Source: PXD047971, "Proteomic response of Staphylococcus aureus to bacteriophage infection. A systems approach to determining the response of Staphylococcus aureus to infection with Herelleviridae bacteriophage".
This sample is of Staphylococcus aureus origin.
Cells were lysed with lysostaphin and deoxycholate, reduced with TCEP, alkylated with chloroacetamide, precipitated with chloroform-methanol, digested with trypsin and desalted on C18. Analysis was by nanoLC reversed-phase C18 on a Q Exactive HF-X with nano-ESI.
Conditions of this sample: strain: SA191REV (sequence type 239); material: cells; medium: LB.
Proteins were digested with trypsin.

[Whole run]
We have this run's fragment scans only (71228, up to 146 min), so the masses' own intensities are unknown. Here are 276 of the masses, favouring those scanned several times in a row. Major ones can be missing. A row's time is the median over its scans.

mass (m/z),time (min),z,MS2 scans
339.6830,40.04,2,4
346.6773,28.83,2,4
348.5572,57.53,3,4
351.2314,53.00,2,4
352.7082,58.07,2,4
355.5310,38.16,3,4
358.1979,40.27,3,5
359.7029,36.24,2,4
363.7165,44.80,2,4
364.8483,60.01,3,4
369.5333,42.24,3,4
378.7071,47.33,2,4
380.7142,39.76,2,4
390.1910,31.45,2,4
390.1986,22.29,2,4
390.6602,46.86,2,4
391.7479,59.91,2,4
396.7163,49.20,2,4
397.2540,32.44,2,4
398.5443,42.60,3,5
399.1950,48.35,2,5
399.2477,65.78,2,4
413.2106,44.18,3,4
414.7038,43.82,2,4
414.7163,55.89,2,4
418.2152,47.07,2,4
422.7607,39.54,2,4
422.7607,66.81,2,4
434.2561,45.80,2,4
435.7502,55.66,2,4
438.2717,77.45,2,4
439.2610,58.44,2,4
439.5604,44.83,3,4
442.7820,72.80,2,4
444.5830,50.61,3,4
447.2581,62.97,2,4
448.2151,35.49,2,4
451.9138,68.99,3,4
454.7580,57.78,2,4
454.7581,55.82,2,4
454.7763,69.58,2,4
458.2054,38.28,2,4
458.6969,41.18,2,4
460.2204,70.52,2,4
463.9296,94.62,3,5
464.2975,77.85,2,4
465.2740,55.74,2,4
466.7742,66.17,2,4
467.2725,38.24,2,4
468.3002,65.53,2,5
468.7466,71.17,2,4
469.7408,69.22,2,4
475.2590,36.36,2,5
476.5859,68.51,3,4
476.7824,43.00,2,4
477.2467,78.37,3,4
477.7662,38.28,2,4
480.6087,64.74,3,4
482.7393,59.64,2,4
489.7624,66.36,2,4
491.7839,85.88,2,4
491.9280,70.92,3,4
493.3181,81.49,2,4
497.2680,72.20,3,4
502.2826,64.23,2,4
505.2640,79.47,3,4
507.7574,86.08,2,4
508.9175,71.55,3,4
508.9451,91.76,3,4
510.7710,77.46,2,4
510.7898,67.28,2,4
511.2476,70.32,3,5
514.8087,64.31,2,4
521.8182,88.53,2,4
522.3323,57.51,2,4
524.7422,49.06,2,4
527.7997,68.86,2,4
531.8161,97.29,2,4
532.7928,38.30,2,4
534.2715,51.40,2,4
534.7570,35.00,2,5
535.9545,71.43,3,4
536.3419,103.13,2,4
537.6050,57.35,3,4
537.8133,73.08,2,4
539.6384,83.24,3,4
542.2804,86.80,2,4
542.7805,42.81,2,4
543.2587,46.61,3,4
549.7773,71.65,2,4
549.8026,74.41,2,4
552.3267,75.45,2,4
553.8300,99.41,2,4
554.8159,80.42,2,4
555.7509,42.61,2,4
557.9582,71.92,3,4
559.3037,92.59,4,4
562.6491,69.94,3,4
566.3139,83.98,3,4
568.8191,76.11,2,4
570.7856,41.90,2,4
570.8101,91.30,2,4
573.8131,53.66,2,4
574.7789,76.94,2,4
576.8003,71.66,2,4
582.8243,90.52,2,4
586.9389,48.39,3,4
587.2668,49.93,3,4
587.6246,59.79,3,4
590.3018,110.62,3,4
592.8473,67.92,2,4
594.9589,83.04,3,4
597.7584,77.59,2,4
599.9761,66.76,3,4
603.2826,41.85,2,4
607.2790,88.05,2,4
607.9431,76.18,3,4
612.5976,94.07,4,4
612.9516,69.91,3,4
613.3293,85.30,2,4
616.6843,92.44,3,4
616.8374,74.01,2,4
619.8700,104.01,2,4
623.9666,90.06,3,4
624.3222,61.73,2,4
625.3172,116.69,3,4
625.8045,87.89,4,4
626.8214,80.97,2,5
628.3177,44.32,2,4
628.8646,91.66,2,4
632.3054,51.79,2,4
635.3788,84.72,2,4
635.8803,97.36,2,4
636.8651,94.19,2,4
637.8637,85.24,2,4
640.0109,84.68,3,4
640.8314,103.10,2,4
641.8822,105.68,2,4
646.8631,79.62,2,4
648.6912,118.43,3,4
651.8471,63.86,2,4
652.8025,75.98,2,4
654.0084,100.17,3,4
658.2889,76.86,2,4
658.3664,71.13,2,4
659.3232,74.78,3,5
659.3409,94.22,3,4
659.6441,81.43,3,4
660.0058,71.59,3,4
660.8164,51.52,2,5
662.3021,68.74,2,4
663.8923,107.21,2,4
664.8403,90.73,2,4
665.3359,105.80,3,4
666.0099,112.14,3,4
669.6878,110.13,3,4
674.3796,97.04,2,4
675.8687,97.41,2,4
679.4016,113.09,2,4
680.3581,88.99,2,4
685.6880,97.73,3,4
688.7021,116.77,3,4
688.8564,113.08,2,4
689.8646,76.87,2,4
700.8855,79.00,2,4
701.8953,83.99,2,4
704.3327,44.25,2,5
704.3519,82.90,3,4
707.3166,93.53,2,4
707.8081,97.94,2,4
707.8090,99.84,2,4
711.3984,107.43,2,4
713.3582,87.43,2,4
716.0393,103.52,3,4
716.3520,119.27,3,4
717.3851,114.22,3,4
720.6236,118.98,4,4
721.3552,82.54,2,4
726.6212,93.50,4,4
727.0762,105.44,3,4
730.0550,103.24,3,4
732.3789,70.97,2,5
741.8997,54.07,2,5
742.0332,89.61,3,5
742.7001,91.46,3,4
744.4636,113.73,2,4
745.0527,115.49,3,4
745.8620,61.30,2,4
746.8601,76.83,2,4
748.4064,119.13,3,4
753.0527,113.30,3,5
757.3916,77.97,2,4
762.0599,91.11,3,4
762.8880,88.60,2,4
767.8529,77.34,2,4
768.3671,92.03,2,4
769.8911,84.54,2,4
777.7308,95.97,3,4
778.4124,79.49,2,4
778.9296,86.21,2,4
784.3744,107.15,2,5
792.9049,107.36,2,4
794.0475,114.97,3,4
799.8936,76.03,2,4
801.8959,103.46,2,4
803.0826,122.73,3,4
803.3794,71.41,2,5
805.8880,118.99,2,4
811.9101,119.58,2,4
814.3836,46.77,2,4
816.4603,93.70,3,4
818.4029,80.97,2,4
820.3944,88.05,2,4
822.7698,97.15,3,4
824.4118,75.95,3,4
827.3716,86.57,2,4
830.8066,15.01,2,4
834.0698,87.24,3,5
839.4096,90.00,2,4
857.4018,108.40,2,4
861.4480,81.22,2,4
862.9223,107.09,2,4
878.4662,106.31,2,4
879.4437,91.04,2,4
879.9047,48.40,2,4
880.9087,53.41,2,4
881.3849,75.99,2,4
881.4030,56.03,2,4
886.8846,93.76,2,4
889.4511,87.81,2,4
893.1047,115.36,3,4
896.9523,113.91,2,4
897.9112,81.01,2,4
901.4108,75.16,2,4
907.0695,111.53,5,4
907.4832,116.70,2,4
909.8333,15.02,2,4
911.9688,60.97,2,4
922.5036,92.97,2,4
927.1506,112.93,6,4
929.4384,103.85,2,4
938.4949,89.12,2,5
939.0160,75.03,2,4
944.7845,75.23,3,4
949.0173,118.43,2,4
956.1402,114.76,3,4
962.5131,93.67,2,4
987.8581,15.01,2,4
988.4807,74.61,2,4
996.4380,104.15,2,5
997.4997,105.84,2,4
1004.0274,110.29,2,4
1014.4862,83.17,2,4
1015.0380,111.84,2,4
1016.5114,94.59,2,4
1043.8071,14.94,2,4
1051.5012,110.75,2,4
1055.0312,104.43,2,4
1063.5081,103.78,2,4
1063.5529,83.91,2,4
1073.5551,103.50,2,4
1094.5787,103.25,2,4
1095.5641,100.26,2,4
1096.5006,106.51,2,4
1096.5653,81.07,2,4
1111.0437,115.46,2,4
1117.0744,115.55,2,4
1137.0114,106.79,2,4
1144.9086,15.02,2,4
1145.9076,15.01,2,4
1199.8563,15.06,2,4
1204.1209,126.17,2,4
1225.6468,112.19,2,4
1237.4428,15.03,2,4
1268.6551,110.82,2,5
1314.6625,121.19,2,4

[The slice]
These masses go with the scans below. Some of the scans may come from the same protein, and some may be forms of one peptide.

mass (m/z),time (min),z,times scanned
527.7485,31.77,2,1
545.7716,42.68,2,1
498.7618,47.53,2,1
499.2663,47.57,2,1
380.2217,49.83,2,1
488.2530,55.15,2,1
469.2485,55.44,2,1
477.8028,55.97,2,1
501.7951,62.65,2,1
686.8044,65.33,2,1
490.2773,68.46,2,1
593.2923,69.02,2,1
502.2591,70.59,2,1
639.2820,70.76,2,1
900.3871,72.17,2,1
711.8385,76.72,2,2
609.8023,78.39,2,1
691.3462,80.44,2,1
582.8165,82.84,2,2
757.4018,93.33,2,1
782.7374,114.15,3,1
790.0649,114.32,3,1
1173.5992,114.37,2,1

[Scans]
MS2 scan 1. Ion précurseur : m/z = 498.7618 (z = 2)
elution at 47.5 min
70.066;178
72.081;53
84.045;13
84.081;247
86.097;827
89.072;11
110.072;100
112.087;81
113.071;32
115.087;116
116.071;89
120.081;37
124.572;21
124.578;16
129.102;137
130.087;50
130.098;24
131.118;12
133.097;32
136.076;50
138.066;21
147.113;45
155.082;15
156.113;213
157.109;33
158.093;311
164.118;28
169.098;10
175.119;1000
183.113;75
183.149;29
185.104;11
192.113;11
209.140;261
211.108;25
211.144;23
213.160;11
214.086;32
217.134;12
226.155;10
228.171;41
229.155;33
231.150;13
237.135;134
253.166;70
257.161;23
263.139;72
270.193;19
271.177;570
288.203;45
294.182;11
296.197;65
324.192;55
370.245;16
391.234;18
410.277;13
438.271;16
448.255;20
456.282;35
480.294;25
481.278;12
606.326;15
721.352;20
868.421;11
Marked peaks:
* 147.113 = y1 +K
* 294.182 = y2 +F
* 391.234 = y3 +P
* 448.255 = y4 +G
* 606.326 = y6 +GT
* 721.352 = y7 +D
* 868.421 = y8 +F
* 129.102 = y1-H2O
* 130.087 = y1-NH3
* 70.066 = imm(P)
* 84.081 = imm(K-NH3)
* 120.081 = imm(F)
ID: KFDGTGPFK (0.90)

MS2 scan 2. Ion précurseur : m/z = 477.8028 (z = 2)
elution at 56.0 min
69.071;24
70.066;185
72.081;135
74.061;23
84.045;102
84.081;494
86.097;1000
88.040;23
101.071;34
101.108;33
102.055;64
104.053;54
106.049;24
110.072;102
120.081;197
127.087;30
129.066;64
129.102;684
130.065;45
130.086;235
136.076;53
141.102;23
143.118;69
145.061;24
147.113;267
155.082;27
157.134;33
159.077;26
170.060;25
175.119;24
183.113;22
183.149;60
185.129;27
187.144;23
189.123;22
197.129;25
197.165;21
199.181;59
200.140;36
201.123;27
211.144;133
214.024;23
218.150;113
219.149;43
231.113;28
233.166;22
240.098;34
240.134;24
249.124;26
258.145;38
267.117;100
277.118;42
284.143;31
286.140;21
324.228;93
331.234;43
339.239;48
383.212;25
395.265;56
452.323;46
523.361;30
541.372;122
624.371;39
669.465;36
Marked peaks:
* 147.113 = y1 +K
* 218.150 = y2 +A
* 331.234 = y3 +L
* 541.372 = y5 +PL
* 669.465 = y6 +K
* 286.140 = b3 +DGI
* 624.371 = b6 +KPL
* 129.102 = y1-H2O
* 130.086 = y1-NH3
* 200.140 = y2-H2O
* 201.123 = y2-NH3
* 88.040 = a1
* 145.061 = a2
* 258.145 = a3
* 324.228 = int. PLL
* 339.239 = int. IKP
* 395.265 = int. PLLA
* 452.323 = int. IKPL
* 70.066 = imm(P)
* 84.081 = imm(K-NH3)
* 86.097 = imm(L/I)
* 101.108 = imm(K)
ID: DGIKPLLAK (0.99)

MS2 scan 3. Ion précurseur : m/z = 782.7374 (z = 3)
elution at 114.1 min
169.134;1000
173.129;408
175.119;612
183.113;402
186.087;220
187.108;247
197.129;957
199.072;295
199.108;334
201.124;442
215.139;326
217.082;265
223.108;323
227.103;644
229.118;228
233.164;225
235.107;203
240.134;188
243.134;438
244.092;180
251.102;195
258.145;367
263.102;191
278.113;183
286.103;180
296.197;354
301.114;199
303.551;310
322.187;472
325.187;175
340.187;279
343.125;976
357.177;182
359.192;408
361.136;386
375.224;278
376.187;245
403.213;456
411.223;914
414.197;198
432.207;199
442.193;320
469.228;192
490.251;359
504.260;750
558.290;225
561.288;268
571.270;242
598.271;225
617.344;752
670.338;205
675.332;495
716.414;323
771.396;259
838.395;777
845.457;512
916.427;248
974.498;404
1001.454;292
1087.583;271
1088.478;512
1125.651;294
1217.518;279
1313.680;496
Marked peaks:
* 175.119 = y1 +R
* 403.213 = y3 +PM
* 504.260 = y4 +T
* 617.344 = y5 +L
* 716.414 = y6 +V
* 845.457 = y7 +E
* 974.498 = y8 +E
* 1087.583 = y9 +L
* 1313.680 = y11 +PE
* 571.270 = b6
* 670.338 = b7 +V
* 244.092 = int. GGE
* 340.187 = int. PEL
* 357.177 = int. GGEL
* 469.228 = int. PELE
* 598.271 = int. PELEE
ID: VGGELDVYTVPELEEVLTPMR (0.99)

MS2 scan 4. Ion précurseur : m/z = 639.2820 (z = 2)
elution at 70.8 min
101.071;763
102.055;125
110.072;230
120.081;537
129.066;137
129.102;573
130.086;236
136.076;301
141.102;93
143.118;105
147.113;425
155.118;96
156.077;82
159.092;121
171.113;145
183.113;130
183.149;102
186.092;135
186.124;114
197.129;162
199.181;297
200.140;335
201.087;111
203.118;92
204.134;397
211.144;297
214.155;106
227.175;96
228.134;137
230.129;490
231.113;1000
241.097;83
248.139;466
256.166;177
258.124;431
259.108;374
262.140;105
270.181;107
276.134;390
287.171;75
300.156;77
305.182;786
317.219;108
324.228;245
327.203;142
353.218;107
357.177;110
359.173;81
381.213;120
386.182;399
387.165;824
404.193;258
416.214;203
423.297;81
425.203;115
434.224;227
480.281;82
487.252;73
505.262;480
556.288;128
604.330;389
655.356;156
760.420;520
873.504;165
Marked peaks:
* 147.113 = y1 +K
* 262.140 = y2 +D
* 425.203 = y3 +Y
* 228.134 = b2 +NL
* 357.177 = b3 +E
* 129.102 = y1-H2O
* 130.086 = y1-NH3
* 387.165 = y6-NH3 2+
* 200.140 = a2
* 102.055 = imm(E)
* 136.076 = imm(Y)
ID: NLEMAMYYDK (0.98)
Likely also present: QFQIGVVAETGK, 2+, precursor 638.85. Ions: y2 204.134, b2 276.134, y3 305.182, b3 404.193, y4 434.224, y5 505.262, y6 604.330, y8 760.420, y9 873.504

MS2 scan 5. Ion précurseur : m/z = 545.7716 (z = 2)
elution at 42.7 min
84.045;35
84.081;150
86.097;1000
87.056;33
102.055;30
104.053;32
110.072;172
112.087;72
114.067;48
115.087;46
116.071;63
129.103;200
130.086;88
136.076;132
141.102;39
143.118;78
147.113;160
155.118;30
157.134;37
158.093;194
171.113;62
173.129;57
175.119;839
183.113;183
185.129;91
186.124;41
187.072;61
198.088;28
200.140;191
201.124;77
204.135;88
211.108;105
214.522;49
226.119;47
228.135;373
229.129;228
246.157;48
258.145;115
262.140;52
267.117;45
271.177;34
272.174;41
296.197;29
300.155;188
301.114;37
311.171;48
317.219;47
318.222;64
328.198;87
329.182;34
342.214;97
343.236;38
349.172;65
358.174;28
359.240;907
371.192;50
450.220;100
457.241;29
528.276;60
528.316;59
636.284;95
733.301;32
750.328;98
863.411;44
Marked peaks:
* 147.113 = y1 +K
* 262.140 = y2 +D
* 349.172 = y3 +S
* 450.220 = y4 +T
* 636.284 = y6 +GE
* 750.328 = y7 +N
* 863.411 = y8 +I
* 228.135 = b2 +LN
* 129.103 = y1-H2O
* 130.086 = y1-NH3
* 733.301 = y7-NH3
* 211.108 = b2-NH3
* 200.140 = a2
* 301.114 = int. NGE
* 84.045 = imm(E-H2O)
* 84.081 = imm(K-NH3)
* 86.097 = imm(L/I)
* 87.056 = imm(N)
* 102.055 = imm(E)
ID: LNINGETSDK (0.99)

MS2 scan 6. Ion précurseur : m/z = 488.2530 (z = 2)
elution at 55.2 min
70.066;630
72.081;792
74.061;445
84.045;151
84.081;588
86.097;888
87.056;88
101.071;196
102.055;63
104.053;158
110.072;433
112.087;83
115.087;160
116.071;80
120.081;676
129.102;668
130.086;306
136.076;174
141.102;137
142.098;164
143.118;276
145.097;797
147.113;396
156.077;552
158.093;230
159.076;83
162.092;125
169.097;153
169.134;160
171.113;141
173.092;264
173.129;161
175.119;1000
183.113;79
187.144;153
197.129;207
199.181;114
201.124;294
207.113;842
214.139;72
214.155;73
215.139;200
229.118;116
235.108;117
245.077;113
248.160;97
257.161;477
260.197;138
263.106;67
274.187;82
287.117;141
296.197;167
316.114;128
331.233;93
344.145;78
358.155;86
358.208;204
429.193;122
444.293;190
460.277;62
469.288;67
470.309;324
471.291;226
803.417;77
Marked peaks:
* 147.113 = y1 +K
* 260.197 = y2 +L
* 331.233 = y3 +A
* 460.277 = y4 +E
* 803.417 = y7 +DLD
* 173.092 = b2 +TA
* 129.102 = y1-H2O
* 130.086 = y1-NH3
* 74.061 = a1
* 145.097 = a2
* 316.114 = int. DEA
* 344.145 = int. DLD
* 84.045 = imm(E-H2O)
* 84.081 = imm(K-NH3)
* 86.097 = imm(L/I)
* 102.055 = imm(E)
ID: TADLDEALK (0.99)

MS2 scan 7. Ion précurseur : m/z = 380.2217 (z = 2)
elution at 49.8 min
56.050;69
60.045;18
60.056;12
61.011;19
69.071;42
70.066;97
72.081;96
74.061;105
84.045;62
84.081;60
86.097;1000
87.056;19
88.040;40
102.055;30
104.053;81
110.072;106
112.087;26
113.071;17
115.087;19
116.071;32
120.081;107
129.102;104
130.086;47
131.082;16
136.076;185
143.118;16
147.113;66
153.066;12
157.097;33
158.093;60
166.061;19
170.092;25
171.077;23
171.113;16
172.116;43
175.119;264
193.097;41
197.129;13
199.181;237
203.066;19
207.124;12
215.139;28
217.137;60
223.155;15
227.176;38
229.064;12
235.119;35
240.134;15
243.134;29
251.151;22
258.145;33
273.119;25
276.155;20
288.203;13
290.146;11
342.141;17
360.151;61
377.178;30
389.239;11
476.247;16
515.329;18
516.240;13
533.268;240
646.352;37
Marked peaks:
* 175.119 = y1 +R
* 290.146 = y2 +D
* 377.178 = y3 +S
* 476.247 = y4 +V
* 533.268 = y5 +G
* 646.352 = y6 +L
* 227.176 = b2 +IL
* 158.093 = y1-NH3
* 273.119 = y2-NH3
* 360.151 = y3-NH3
* 516.240 = y5-NH3
* 199.181 = a2
* 129.102 = int. GV-CO
* 143.118 = int. LG-CO
* 157.097 = int. GV
* 171.113 = int. LG
* 203.066 = int. SD
* 60.045 = imm(S)
* 72.081 = imm(V)
* 86.097 = imm(L/I)
* 88.040 = imm(D)
* 112.087 = imm(R-NH3)
ID: ILGVSDR (0.99)

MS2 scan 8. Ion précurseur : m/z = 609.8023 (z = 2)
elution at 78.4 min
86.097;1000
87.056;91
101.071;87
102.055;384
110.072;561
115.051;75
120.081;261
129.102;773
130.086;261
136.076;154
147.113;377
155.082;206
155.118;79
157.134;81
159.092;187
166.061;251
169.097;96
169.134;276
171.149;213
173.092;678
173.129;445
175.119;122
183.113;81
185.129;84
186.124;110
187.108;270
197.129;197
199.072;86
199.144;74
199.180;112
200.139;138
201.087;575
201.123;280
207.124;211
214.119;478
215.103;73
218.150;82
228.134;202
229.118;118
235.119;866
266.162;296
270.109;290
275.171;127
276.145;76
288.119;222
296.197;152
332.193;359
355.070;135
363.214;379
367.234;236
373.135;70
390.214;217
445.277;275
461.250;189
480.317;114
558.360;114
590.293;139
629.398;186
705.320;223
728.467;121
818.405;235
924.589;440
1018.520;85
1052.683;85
Marked peaks:
* 147.113 = y1 +K
* 390.214 = y3 +GW
* 461.250 = y4 +A
* 590.293 = y5 +E
* 705.320 = y6 +D
* 818.405 = y7 +L
* 1018.520 = y9 +SL
* 201.087 = b2 +AE
* 288.119 = b3 +S
* 129.102 = y1-H2O
* 130.086 = y1-NH3
* 270.109 = b3-H2O
* 173.092 = a2
* 373.135 = int. DEAG
* 86.097 = imm(L/I)
* 102.055 = imm(E)
* 159.092 = imm(W)
ID: AESLLDEAGWK (0.99)

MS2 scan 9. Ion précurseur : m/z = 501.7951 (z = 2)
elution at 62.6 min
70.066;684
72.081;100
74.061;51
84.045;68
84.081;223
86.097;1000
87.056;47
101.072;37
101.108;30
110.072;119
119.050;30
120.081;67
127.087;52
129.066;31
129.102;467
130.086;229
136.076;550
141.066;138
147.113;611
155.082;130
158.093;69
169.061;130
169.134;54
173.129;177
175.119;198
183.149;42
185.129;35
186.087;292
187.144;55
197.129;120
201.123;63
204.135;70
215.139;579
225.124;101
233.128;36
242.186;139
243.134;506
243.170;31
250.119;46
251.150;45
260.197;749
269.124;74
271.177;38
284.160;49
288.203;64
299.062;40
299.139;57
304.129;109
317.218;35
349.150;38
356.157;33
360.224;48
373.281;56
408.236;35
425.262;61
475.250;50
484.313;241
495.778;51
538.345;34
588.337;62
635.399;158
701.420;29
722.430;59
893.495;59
Marked peaks:
* 147.113 = y1 +K
* 360.224 = y3 +NV
* 475.250 = y4 +D
* 588.337 = y5 +I
* 701.420 = y6 +L
* 201.123 = b2 +IS
* 129.102 = y1-H2O
* 130.086 = y1-NH3
* 284.160 = b3-H2O
* 173.129 = a2
* 72.081 = imm(V)
* 74.061 = imm(T)
* 84.081 = imm(K-NH3)
* 86.097 = imm(L/I)
* 87.056 = imm(N)
* 101.108 = imm(K)
ID: ISTLIDNVK (0.90)

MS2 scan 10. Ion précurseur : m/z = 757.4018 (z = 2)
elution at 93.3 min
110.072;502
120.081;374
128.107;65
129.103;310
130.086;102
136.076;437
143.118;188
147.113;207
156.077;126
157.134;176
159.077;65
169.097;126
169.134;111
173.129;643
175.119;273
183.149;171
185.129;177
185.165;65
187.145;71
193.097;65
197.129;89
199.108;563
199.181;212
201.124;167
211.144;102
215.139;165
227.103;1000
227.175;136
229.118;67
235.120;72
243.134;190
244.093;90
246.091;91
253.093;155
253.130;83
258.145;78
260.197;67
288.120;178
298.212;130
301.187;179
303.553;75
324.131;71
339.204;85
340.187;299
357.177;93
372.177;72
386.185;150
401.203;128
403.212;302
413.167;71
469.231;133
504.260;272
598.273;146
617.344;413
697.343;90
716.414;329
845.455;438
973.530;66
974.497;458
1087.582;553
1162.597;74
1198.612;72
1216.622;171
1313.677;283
Relative to scan 3, this peptide measures about 832.40 Da lighter. The peaks in common include scan 3's y3, y4, y5, y6, y7, y8, y9 and y11.
Marked peaks:
* 175.119 = y1 +R
* 403.212 = y3 +PM
* 504.260 = y4 +T
* 617.344 = y5 +L
* 716.414 = y6 +V
* 845.455 = y7 +E
* 974.497 = y8 +E
* 1087.582 = y9 +L
* 1216.622 = y10 +E
* 1313.677 = y11 +P
* 201.124 = b2 +TV
* 386.185 = y3-NH3
* 1198.612 = y10-H2O
* 173.129 = a2
* 340.187 = int. PEL
* 372.177 = int. ELE
* 469.231 = int. PELE
* 598.273 = int. PELEE
* 697.343 = int. PELEEV
ID: TVPELEEVLTPMR (0.99)

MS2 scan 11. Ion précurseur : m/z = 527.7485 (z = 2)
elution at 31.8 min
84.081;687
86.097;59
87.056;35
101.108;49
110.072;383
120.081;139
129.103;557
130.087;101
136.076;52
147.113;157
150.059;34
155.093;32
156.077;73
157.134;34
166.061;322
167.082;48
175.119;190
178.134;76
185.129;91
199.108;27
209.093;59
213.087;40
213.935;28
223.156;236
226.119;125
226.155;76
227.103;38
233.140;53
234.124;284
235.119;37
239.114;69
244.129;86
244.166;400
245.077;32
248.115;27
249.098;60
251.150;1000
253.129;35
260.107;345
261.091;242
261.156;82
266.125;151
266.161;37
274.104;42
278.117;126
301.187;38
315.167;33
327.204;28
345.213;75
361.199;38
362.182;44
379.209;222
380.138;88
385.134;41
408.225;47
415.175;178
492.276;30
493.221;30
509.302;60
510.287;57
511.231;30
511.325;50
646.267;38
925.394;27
Marked peaks:
* 147.113 = y1 +K
* 261.156 = y2 +N
* 408.225 = y3 +F
* 925.394 = y8
* 244.129 = b2 +KD
* 266.125 = b5 2+ +ESA
* 646.267 = b6 +D
* 129.103 = y1-H2O
* 130.087 = y1-NH3
* 226.119 = b2-H2O
* 227.103 = b2-NH3
* 101.108 = a1
* 84.081 = imm(K-NH3)
* 87.056 = imm(N)
* 120.081 = imm(F)
ID: KDESADFNK selected as M+1 (0.85)

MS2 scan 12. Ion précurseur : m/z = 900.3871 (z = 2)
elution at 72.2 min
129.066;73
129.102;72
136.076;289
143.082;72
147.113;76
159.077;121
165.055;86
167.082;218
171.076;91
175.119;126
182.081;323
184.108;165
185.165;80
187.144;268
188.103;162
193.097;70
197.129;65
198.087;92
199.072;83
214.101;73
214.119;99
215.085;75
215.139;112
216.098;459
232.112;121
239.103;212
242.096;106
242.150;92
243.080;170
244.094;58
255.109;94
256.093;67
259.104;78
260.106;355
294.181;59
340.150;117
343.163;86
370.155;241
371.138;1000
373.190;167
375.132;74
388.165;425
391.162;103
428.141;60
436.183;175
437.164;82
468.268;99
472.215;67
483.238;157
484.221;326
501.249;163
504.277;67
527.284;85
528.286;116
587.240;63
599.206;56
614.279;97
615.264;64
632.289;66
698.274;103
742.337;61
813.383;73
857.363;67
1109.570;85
Marked peaks: no assignments
ID: not identified

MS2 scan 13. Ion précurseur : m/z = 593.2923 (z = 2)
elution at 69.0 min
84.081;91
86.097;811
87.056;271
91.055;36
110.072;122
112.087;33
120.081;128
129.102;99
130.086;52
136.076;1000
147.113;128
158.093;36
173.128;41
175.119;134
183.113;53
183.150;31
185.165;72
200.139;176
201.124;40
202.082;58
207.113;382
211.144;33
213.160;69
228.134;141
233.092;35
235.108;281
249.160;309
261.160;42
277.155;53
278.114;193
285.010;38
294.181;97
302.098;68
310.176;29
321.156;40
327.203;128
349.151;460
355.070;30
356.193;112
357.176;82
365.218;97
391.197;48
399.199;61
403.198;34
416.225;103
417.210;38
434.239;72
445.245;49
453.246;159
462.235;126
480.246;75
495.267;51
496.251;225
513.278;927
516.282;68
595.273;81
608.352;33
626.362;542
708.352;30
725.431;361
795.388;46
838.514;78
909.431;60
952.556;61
Marked peaks:
* 147.113 = y1 +K
* 294.181 = y2 +F
* 365.218 = y3 +A
* 480.246 = y4 +D
* 595.273 = y5 +D
* 708.352 = y6 +I
* 795.388 = y7 +S
* 909.431 = y8 +N
* 277.155 = b2 +IY
* 391.197 = b3 +N
* 129.102 = y1-H2O
* 130.086 = y1-NH3
* 462.235 = y4-H2O
* 249.160 = a2
* 302.098 = int. DDA
* 84.081 = imm(K-NH3)
* 86.097 = imm(L/I)
* 87.056 = imm(N)
* 120.081 = imm(F)
* 136.076 = imm(Y)
ID: IYNSIDDAFK (0.99)
Likely also present: AYNLVIPPSGR, 2+, precursor 593.83. Ions: y1 175.119, b2 235.108, b3 349.151, y4 416.225, y5 513.278, y6 626.362, y7 725.431, y8 838.514, y9 952.556

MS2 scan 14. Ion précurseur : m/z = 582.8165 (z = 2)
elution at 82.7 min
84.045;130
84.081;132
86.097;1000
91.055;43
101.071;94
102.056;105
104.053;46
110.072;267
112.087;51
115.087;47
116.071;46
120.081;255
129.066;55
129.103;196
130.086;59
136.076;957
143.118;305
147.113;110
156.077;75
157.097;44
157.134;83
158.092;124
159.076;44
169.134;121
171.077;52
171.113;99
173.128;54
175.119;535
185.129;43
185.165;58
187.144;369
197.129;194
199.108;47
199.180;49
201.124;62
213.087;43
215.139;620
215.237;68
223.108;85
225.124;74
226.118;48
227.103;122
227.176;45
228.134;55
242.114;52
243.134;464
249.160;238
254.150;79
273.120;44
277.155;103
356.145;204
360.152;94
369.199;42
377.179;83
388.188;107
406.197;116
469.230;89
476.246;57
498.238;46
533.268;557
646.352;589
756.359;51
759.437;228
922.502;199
Relative to scan 7, this peptide measures about 405.19 Da heavier. The peaks in common include scan 7's y1, y3, y4, y5 and y6.
Marked peaks:
* 175.119 = y1 +R
* 377.179 = y3 +SD
* 476.246 = y4 +V
* 533.268 = y5 +G
* 646.352 = y6 +L
* 759.437 = y7 +I
* 922.502 = y8 +Y
* 243.134 = b2 +EL
* 406.197 = b3 +Y
* 158.092 = y1-NH3
* 273.120 = y2-NH3
* 360.152 = y3-NH3
* 225.124 = b2-H2O
* 388.188 = b3-H2O
* 102.056 = a1
* 215.139 = a2
* 129.103 = int. GV-CO
* 143.118 = int. LG-CO
* 157.097 = int. GV
* 171.113 = int. LG
* 199.180 = int. IL-CO
* 227.176 = int. IL
* 249.160 = int. LY-CO
* 277.155 = int. LY
* 84.045 = imm(E-H2O)
* 86.097 = imm(L/I)
* 112.087 = imm(R-NH3)
* 136.076 = imm(Y)
ID: ELYILGVSDR (0.99)

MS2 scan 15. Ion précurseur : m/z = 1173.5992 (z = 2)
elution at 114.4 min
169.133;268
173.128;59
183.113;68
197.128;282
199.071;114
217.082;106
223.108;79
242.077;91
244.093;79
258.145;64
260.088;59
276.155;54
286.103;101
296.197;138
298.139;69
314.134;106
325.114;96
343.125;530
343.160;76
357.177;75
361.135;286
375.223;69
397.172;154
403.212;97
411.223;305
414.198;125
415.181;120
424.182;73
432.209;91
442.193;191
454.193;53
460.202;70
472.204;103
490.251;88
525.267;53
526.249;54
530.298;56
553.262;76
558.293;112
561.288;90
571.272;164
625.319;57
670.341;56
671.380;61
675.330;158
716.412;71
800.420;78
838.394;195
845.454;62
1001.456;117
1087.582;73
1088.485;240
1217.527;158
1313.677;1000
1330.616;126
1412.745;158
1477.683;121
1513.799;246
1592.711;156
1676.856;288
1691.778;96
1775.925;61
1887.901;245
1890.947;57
The same neutral mass as scan 3, in a different charge state and at about the same time. Shared peaks include scan 3's b6, b7, y3, y6, y7, y9 and y11.
Marked peaks:
* 403.212 = y3 +PMR
* 716.412 = y6 +VLT
* 845.454 = y7 +E
* 1087.582 = y9 +LE
* 1313.677 = y11 +PE
* 1412.745 = y12 +V
* 1513.799 = y13 +T
* 1676.856 = y14 +Y
* 1775.925 = y15 +V
* 1890.947 = y16 +D
* 343.160 = b4
* 571.272 = b6 +LD
* 670.341 = b7 +V
* 553.262 = b6-H2O
* 244.093 = int. GGE
* 357.177 = int. GGEL
* 415.181 = int. GELD
ID: VGGELDVYTVPELEEVLTPMR (0.99)

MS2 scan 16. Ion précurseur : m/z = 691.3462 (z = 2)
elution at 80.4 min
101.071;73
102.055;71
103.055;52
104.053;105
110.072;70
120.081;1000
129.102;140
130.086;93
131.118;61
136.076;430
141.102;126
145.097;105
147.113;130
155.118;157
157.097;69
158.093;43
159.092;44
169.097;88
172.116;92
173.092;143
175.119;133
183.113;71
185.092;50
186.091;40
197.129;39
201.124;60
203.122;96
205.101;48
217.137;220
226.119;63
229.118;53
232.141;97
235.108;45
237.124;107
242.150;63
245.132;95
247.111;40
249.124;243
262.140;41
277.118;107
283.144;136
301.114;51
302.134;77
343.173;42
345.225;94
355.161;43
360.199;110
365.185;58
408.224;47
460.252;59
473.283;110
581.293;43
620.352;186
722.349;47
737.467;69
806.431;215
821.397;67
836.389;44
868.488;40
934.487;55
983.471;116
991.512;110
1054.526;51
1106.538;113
Marked peaks:
* 147.113 = y1 +K
* 365.185 = y3 +SM
* 983.471 = y9
* 1054.526 = y10 +A
* 129.102 = y1-H2O
* 130.086 = y1-NH3
* 460.252 = y4-H2O
* 203.122 = a2
* 226.119 = int. PAG
* 355.161 = int. PAGE
* 102.055 = imm(E)
* 104.053 = imm(M)
* 120.081 = imm(F)
ID: VMPAGETAFLSMK (0.90)
Likely also present: TAEVFNFDDGIR, 2+, precursor 692.33. Ions: b2 173.092, y1 175.119, b3 302.134, y3 345.225, y6 722.349, y7 836.389

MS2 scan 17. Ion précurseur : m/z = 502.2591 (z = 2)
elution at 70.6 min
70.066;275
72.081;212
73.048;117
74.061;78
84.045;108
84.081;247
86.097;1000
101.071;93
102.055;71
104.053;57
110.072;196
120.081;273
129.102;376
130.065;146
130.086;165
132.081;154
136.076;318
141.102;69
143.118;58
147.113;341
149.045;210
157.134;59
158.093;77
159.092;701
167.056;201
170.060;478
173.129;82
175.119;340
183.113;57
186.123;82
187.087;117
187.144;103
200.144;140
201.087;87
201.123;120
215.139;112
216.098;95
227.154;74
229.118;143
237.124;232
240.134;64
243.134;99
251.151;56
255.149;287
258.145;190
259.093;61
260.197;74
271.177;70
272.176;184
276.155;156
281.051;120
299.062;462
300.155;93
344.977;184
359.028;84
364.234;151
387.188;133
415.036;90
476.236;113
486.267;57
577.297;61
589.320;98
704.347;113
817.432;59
Marked peaks:
* 147.113 = y1 +K
* 276.155 = y2 +E
* 476.236 = y4 +AE
* 589.320 = y5 +L
* 704.347 = y6 +D
* 817.432 = y7 +L
* 129.102 = y1-H2O
* 130.086 = y1-NH3
* 258.145 = y2-H2O
* 387.188 = y3-H2O
* 272.176 = a2
* 300.155 = int. DLA
* 84.045 = imm(E-H2O)
* 84.081 = imm(K-NH3)
* 86.097 = imm(L/I)
* 102.055 = imm(E)
* 159.092 = imm(W)
ID: WLDLAEEK (0.99)

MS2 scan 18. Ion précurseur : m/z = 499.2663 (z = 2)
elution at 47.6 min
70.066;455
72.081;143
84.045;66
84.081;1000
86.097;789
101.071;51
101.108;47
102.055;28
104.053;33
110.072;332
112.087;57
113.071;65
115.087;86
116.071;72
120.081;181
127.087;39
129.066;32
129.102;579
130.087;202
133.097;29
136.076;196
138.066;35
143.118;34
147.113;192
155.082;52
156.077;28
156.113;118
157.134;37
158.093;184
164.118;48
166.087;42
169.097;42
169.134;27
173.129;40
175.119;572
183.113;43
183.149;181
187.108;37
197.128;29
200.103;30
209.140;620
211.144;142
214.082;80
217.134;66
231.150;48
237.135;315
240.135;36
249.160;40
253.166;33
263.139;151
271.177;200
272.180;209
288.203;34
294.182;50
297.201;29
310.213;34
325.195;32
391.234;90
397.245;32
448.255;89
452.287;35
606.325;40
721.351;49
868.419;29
Marked peaks:
* 147.113 = y1 +K
* 294.182 = y2 +F
* 391.234 = y3 +P
* 448.255 = y4 +G
* 606.325 = y6 +GT
* 721.351 = y7 +D
* 868.419 = y8 +F
* 129.102 = y1-H2O
* 130.087 = y1-NH3
* 101.108 = a1
* 70.066 = imm(P)
* 84.081 = imm(K-NH3)
* 120.081 = imm(F)
ID: KFDGTGPFK selected as M+1 (0.90)

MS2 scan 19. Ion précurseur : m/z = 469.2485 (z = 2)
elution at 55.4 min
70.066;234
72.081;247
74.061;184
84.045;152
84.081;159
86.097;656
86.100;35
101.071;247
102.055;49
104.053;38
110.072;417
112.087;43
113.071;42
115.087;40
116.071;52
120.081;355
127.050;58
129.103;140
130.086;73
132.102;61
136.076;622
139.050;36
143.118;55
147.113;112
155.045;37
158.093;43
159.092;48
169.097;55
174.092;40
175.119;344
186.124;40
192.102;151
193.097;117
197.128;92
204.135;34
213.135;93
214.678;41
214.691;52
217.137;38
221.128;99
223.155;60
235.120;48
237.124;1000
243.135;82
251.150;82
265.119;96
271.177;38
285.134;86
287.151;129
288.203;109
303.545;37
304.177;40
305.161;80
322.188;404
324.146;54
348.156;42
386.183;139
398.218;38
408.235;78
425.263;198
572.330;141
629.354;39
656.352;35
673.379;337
Marked peaks:
* 175.119 = y1 +R
* 288.203 = y2 +L
* 425.263 = y3 +H
* 572.330 = y4 +F
* 673.379 = y5 +T
* 265.119 = b2 +TY
* 158.093 = y1-NH3
* 271.177 = y2-NH3
* 408.235 = y3-NH3
* 656.352 = y5-NH3
* 348.156 = b3-H2O
* 74.061 = a1
* 237.124 = a2
* 223.155 = int. HL-CO
* 251.150 = int. HL
* 285.134 = int. FH
* 386.183 = int. TFH
* 398.218 = int. FHL
* 86.097 = imm(L/I)
* 110.072 = imm(H)
* 112.087 = imm(R-NH3)
* 120.081 = imm(F)
* 136.076 = imm(Y)
ID: TYTFHLR (0.99)

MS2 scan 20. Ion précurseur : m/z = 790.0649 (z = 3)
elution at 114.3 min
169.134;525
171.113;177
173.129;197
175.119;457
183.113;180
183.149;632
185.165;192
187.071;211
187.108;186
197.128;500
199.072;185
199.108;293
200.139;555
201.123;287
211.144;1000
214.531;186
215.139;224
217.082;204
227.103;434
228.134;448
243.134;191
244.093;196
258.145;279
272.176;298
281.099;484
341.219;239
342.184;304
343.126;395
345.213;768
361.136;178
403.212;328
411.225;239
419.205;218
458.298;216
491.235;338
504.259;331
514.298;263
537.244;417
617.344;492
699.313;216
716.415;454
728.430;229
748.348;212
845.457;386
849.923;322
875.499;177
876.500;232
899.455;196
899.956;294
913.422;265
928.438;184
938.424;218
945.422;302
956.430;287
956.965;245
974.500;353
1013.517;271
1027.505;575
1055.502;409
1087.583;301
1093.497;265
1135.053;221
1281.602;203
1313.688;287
Marked peaks: no assignments
ID: none found

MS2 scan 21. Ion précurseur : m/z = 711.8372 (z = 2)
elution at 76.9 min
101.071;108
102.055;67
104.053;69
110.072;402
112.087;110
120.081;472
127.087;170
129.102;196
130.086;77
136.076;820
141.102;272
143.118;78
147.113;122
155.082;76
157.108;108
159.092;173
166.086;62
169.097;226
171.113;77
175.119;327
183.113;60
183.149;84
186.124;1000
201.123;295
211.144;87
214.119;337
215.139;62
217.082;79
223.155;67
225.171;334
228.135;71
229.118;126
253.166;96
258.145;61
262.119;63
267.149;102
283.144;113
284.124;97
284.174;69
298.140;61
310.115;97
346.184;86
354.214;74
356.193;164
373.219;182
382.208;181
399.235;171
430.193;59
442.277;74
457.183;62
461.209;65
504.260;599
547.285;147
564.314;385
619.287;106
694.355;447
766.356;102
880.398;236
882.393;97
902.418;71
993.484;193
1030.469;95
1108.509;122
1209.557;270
Marked peaks:
* 175.119 = y1 +R
* 373.219 = y3 +PT
* 504.260 = y4 +M
* 619.287 = y5 +D
* 766.356 = y6 +F
* 880.398 = y7 +N
* 993.484 = y8 +I
* 1108.509 = y9 +D
* 1209.557 = y10 +T
* 214.119 = b2 +NV
* 430.193 = b4 +TD
* 157.108 = y1-H2O
* 356.193 = y3-NH3
* 298.140 = b3-NH3
* 186.124 = a2
* 104.053 = imm(M)
* 112.087 = imm(R-NH3)
* 120.081 = imm(F)
ID: NVTDINFDMPTR (0.99)

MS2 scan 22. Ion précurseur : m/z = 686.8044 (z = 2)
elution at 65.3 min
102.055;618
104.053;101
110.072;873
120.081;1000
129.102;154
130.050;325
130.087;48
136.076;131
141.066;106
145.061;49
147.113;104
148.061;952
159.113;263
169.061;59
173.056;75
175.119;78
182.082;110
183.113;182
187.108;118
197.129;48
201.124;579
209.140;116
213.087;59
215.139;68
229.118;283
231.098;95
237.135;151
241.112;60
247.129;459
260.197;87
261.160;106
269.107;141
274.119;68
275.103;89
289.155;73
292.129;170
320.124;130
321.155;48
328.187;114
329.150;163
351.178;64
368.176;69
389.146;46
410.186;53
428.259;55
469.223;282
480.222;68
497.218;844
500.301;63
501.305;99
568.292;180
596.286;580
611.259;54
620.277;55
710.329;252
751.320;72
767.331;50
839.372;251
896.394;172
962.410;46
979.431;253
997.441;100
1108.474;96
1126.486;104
Marked peaks:
* 148.061 = y1 +E
* 247.129 = y2 +V
* 229.118 = b2 +DL
* 497.218 = b4 +MH
* 596.286 = b5 +V
* 710.329 = b6 +N
* 839.372 = b7 +E
* 896.394 = b8 +G
* 997.441 = b9 +T
* 1126.486 = b10 +E
* 130.050 = y1-H2O
* 979.431 = b9-H2O
* 1108.474 = b10-H2O
* 201.124 = a2
* 469.223 = a4
* 568.292 = a5
* 209.140 = int. HV-CO
* 213.087 = int. TE-H2O
* 231.098 = int. TE
* 237.135 = int. HV
* 241.112 = int. MH-CO
* 269.107 = int. MH
* 351.178 = int. HVN
* 368.176 = int. MHV
* 480.222 = int. HVNE
* 102.055 = imm(E)
* 104.053 = imm(M)
* 110.072 = imm(H)
ID: DLMHVNEGTEVE (0.99)

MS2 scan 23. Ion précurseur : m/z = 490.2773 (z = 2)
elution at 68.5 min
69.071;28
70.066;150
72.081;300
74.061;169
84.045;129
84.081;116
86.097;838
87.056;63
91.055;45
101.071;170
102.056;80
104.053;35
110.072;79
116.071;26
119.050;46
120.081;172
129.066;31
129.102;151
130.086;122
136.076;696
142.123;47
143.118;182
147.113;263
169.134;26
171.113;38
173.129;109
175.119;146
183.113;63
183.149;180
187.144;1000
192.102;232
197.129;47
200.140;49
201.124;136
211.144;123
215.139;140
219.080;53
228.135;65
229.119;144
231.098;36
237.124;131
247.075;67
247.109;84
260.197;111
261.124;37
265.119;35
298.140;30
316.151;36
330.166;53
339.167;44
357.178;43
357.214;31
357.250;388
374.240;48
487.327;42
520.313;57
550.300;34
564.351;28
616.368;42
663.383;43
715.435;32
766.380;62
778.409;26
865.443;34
Marked peaks:
* 147.113 = y1 +K
* 260.197 = y2 +L
* 374.240 = y3 +N
* 487.327 = y4 +L
* 616.368 = y5 +E
* 715.435 = y6 +V
* 265.119 = b2 +YT
* 129.102 = y1-H2O
* 130.086 = y1-NH3
* 357.214 = y3-NH3
* 247.109 = b2-H2O
* 237.124 = a2
* 339.167 = int. ELN-H2O
* 357.178 = int. ELN
* 72.081 = imm(V)
* 74.061 = imm(T)
* 84.045 = imm(E-H2O)
* 84.081 = imm(K-NH3)
* 86.097 = imm(L/I)
* 87.056 = imm(N)
* 102.056 = imm(E)
* 136.076 = imm(Y)
ID: YTVELNLK (0.99)
Likely also present: TLDMYPIK, 2+, precursor 490.76. Ions: b2 215.139, b3 330.166, y3 357.250, y4 520.313, y6 766.380

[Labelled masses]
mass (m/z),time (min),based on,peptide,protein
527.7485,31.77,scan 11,KDESADFNK selected as M+1,cntA
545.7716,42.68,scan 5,LNINGETSDK,cntA
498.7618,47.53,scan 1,KFDGTGPFK,cntA
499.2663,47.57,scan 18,KFDGTGPFK selected as M+1,cntA
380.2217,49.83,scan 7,ILGVSDR,rsbV
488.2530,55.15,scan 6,TADLDEALK,hutU
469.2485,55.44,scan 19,TYTFHLR,cntA
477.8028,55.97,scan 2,DGIKPLLAK,cntA
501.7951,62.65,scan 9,ISTLIDNVK,cntA
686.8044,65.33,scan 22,DLMHVNEGTEVE,rsbV
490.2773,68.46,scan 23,YTVELNLK,cntA
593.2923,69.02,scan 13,IYNSIDDAFK,cntA
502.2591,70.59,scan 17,WLDLAEEK,hutU
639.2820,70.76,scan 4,NLEMAMYYDK,cntA
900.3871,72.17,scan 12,unknown,-
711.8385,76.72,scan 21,NVTDINFDMPTR,cntA
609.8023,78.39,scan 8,AESLLDEAGWK,cntA
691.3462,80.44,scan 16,VMPAGETAFLSMK,cntA
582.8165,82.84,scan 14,ELYILGVSDR,rsbV
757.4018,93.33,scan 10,TVPELEEVLTPMR,rsbV
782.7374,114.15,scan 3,VGGELDVYTVPELEEVLTPMR,rsbV
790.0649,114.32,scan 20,unknown,-
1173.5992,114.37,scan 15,VGGELDVYTVPELEEVLTPMR,rsbV

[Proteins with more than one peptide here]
- Scans 1, 2, 4, 5, 8, 9, 11, 13, 16, 18, 19, 21 and 23: 12 peptides of Metal-staphylopine-binding protein CntA (cntA, A0A0H3JTL0). These scans cover residues 72-80, 90-96, 131-139, 144-151, 186-194, 200-208, 226-238, 330-341, 348-358, 372-381, 404-413 and 463-472 of its 532 residues.
- Scans 3, 7, 10, 14, 15 and 22: 5 peptides of Anti-sigma-B factor antagonist (rsbV, P66837). These scans cover residues 18-38, 76-85 and 97-108 of its 108 residues.
- Scans 6 and 17: 2 peptides of Urocanate hydratase (hutU, Q931G1). These scans cover residues 208-216 and 385-392 of its 553 residues.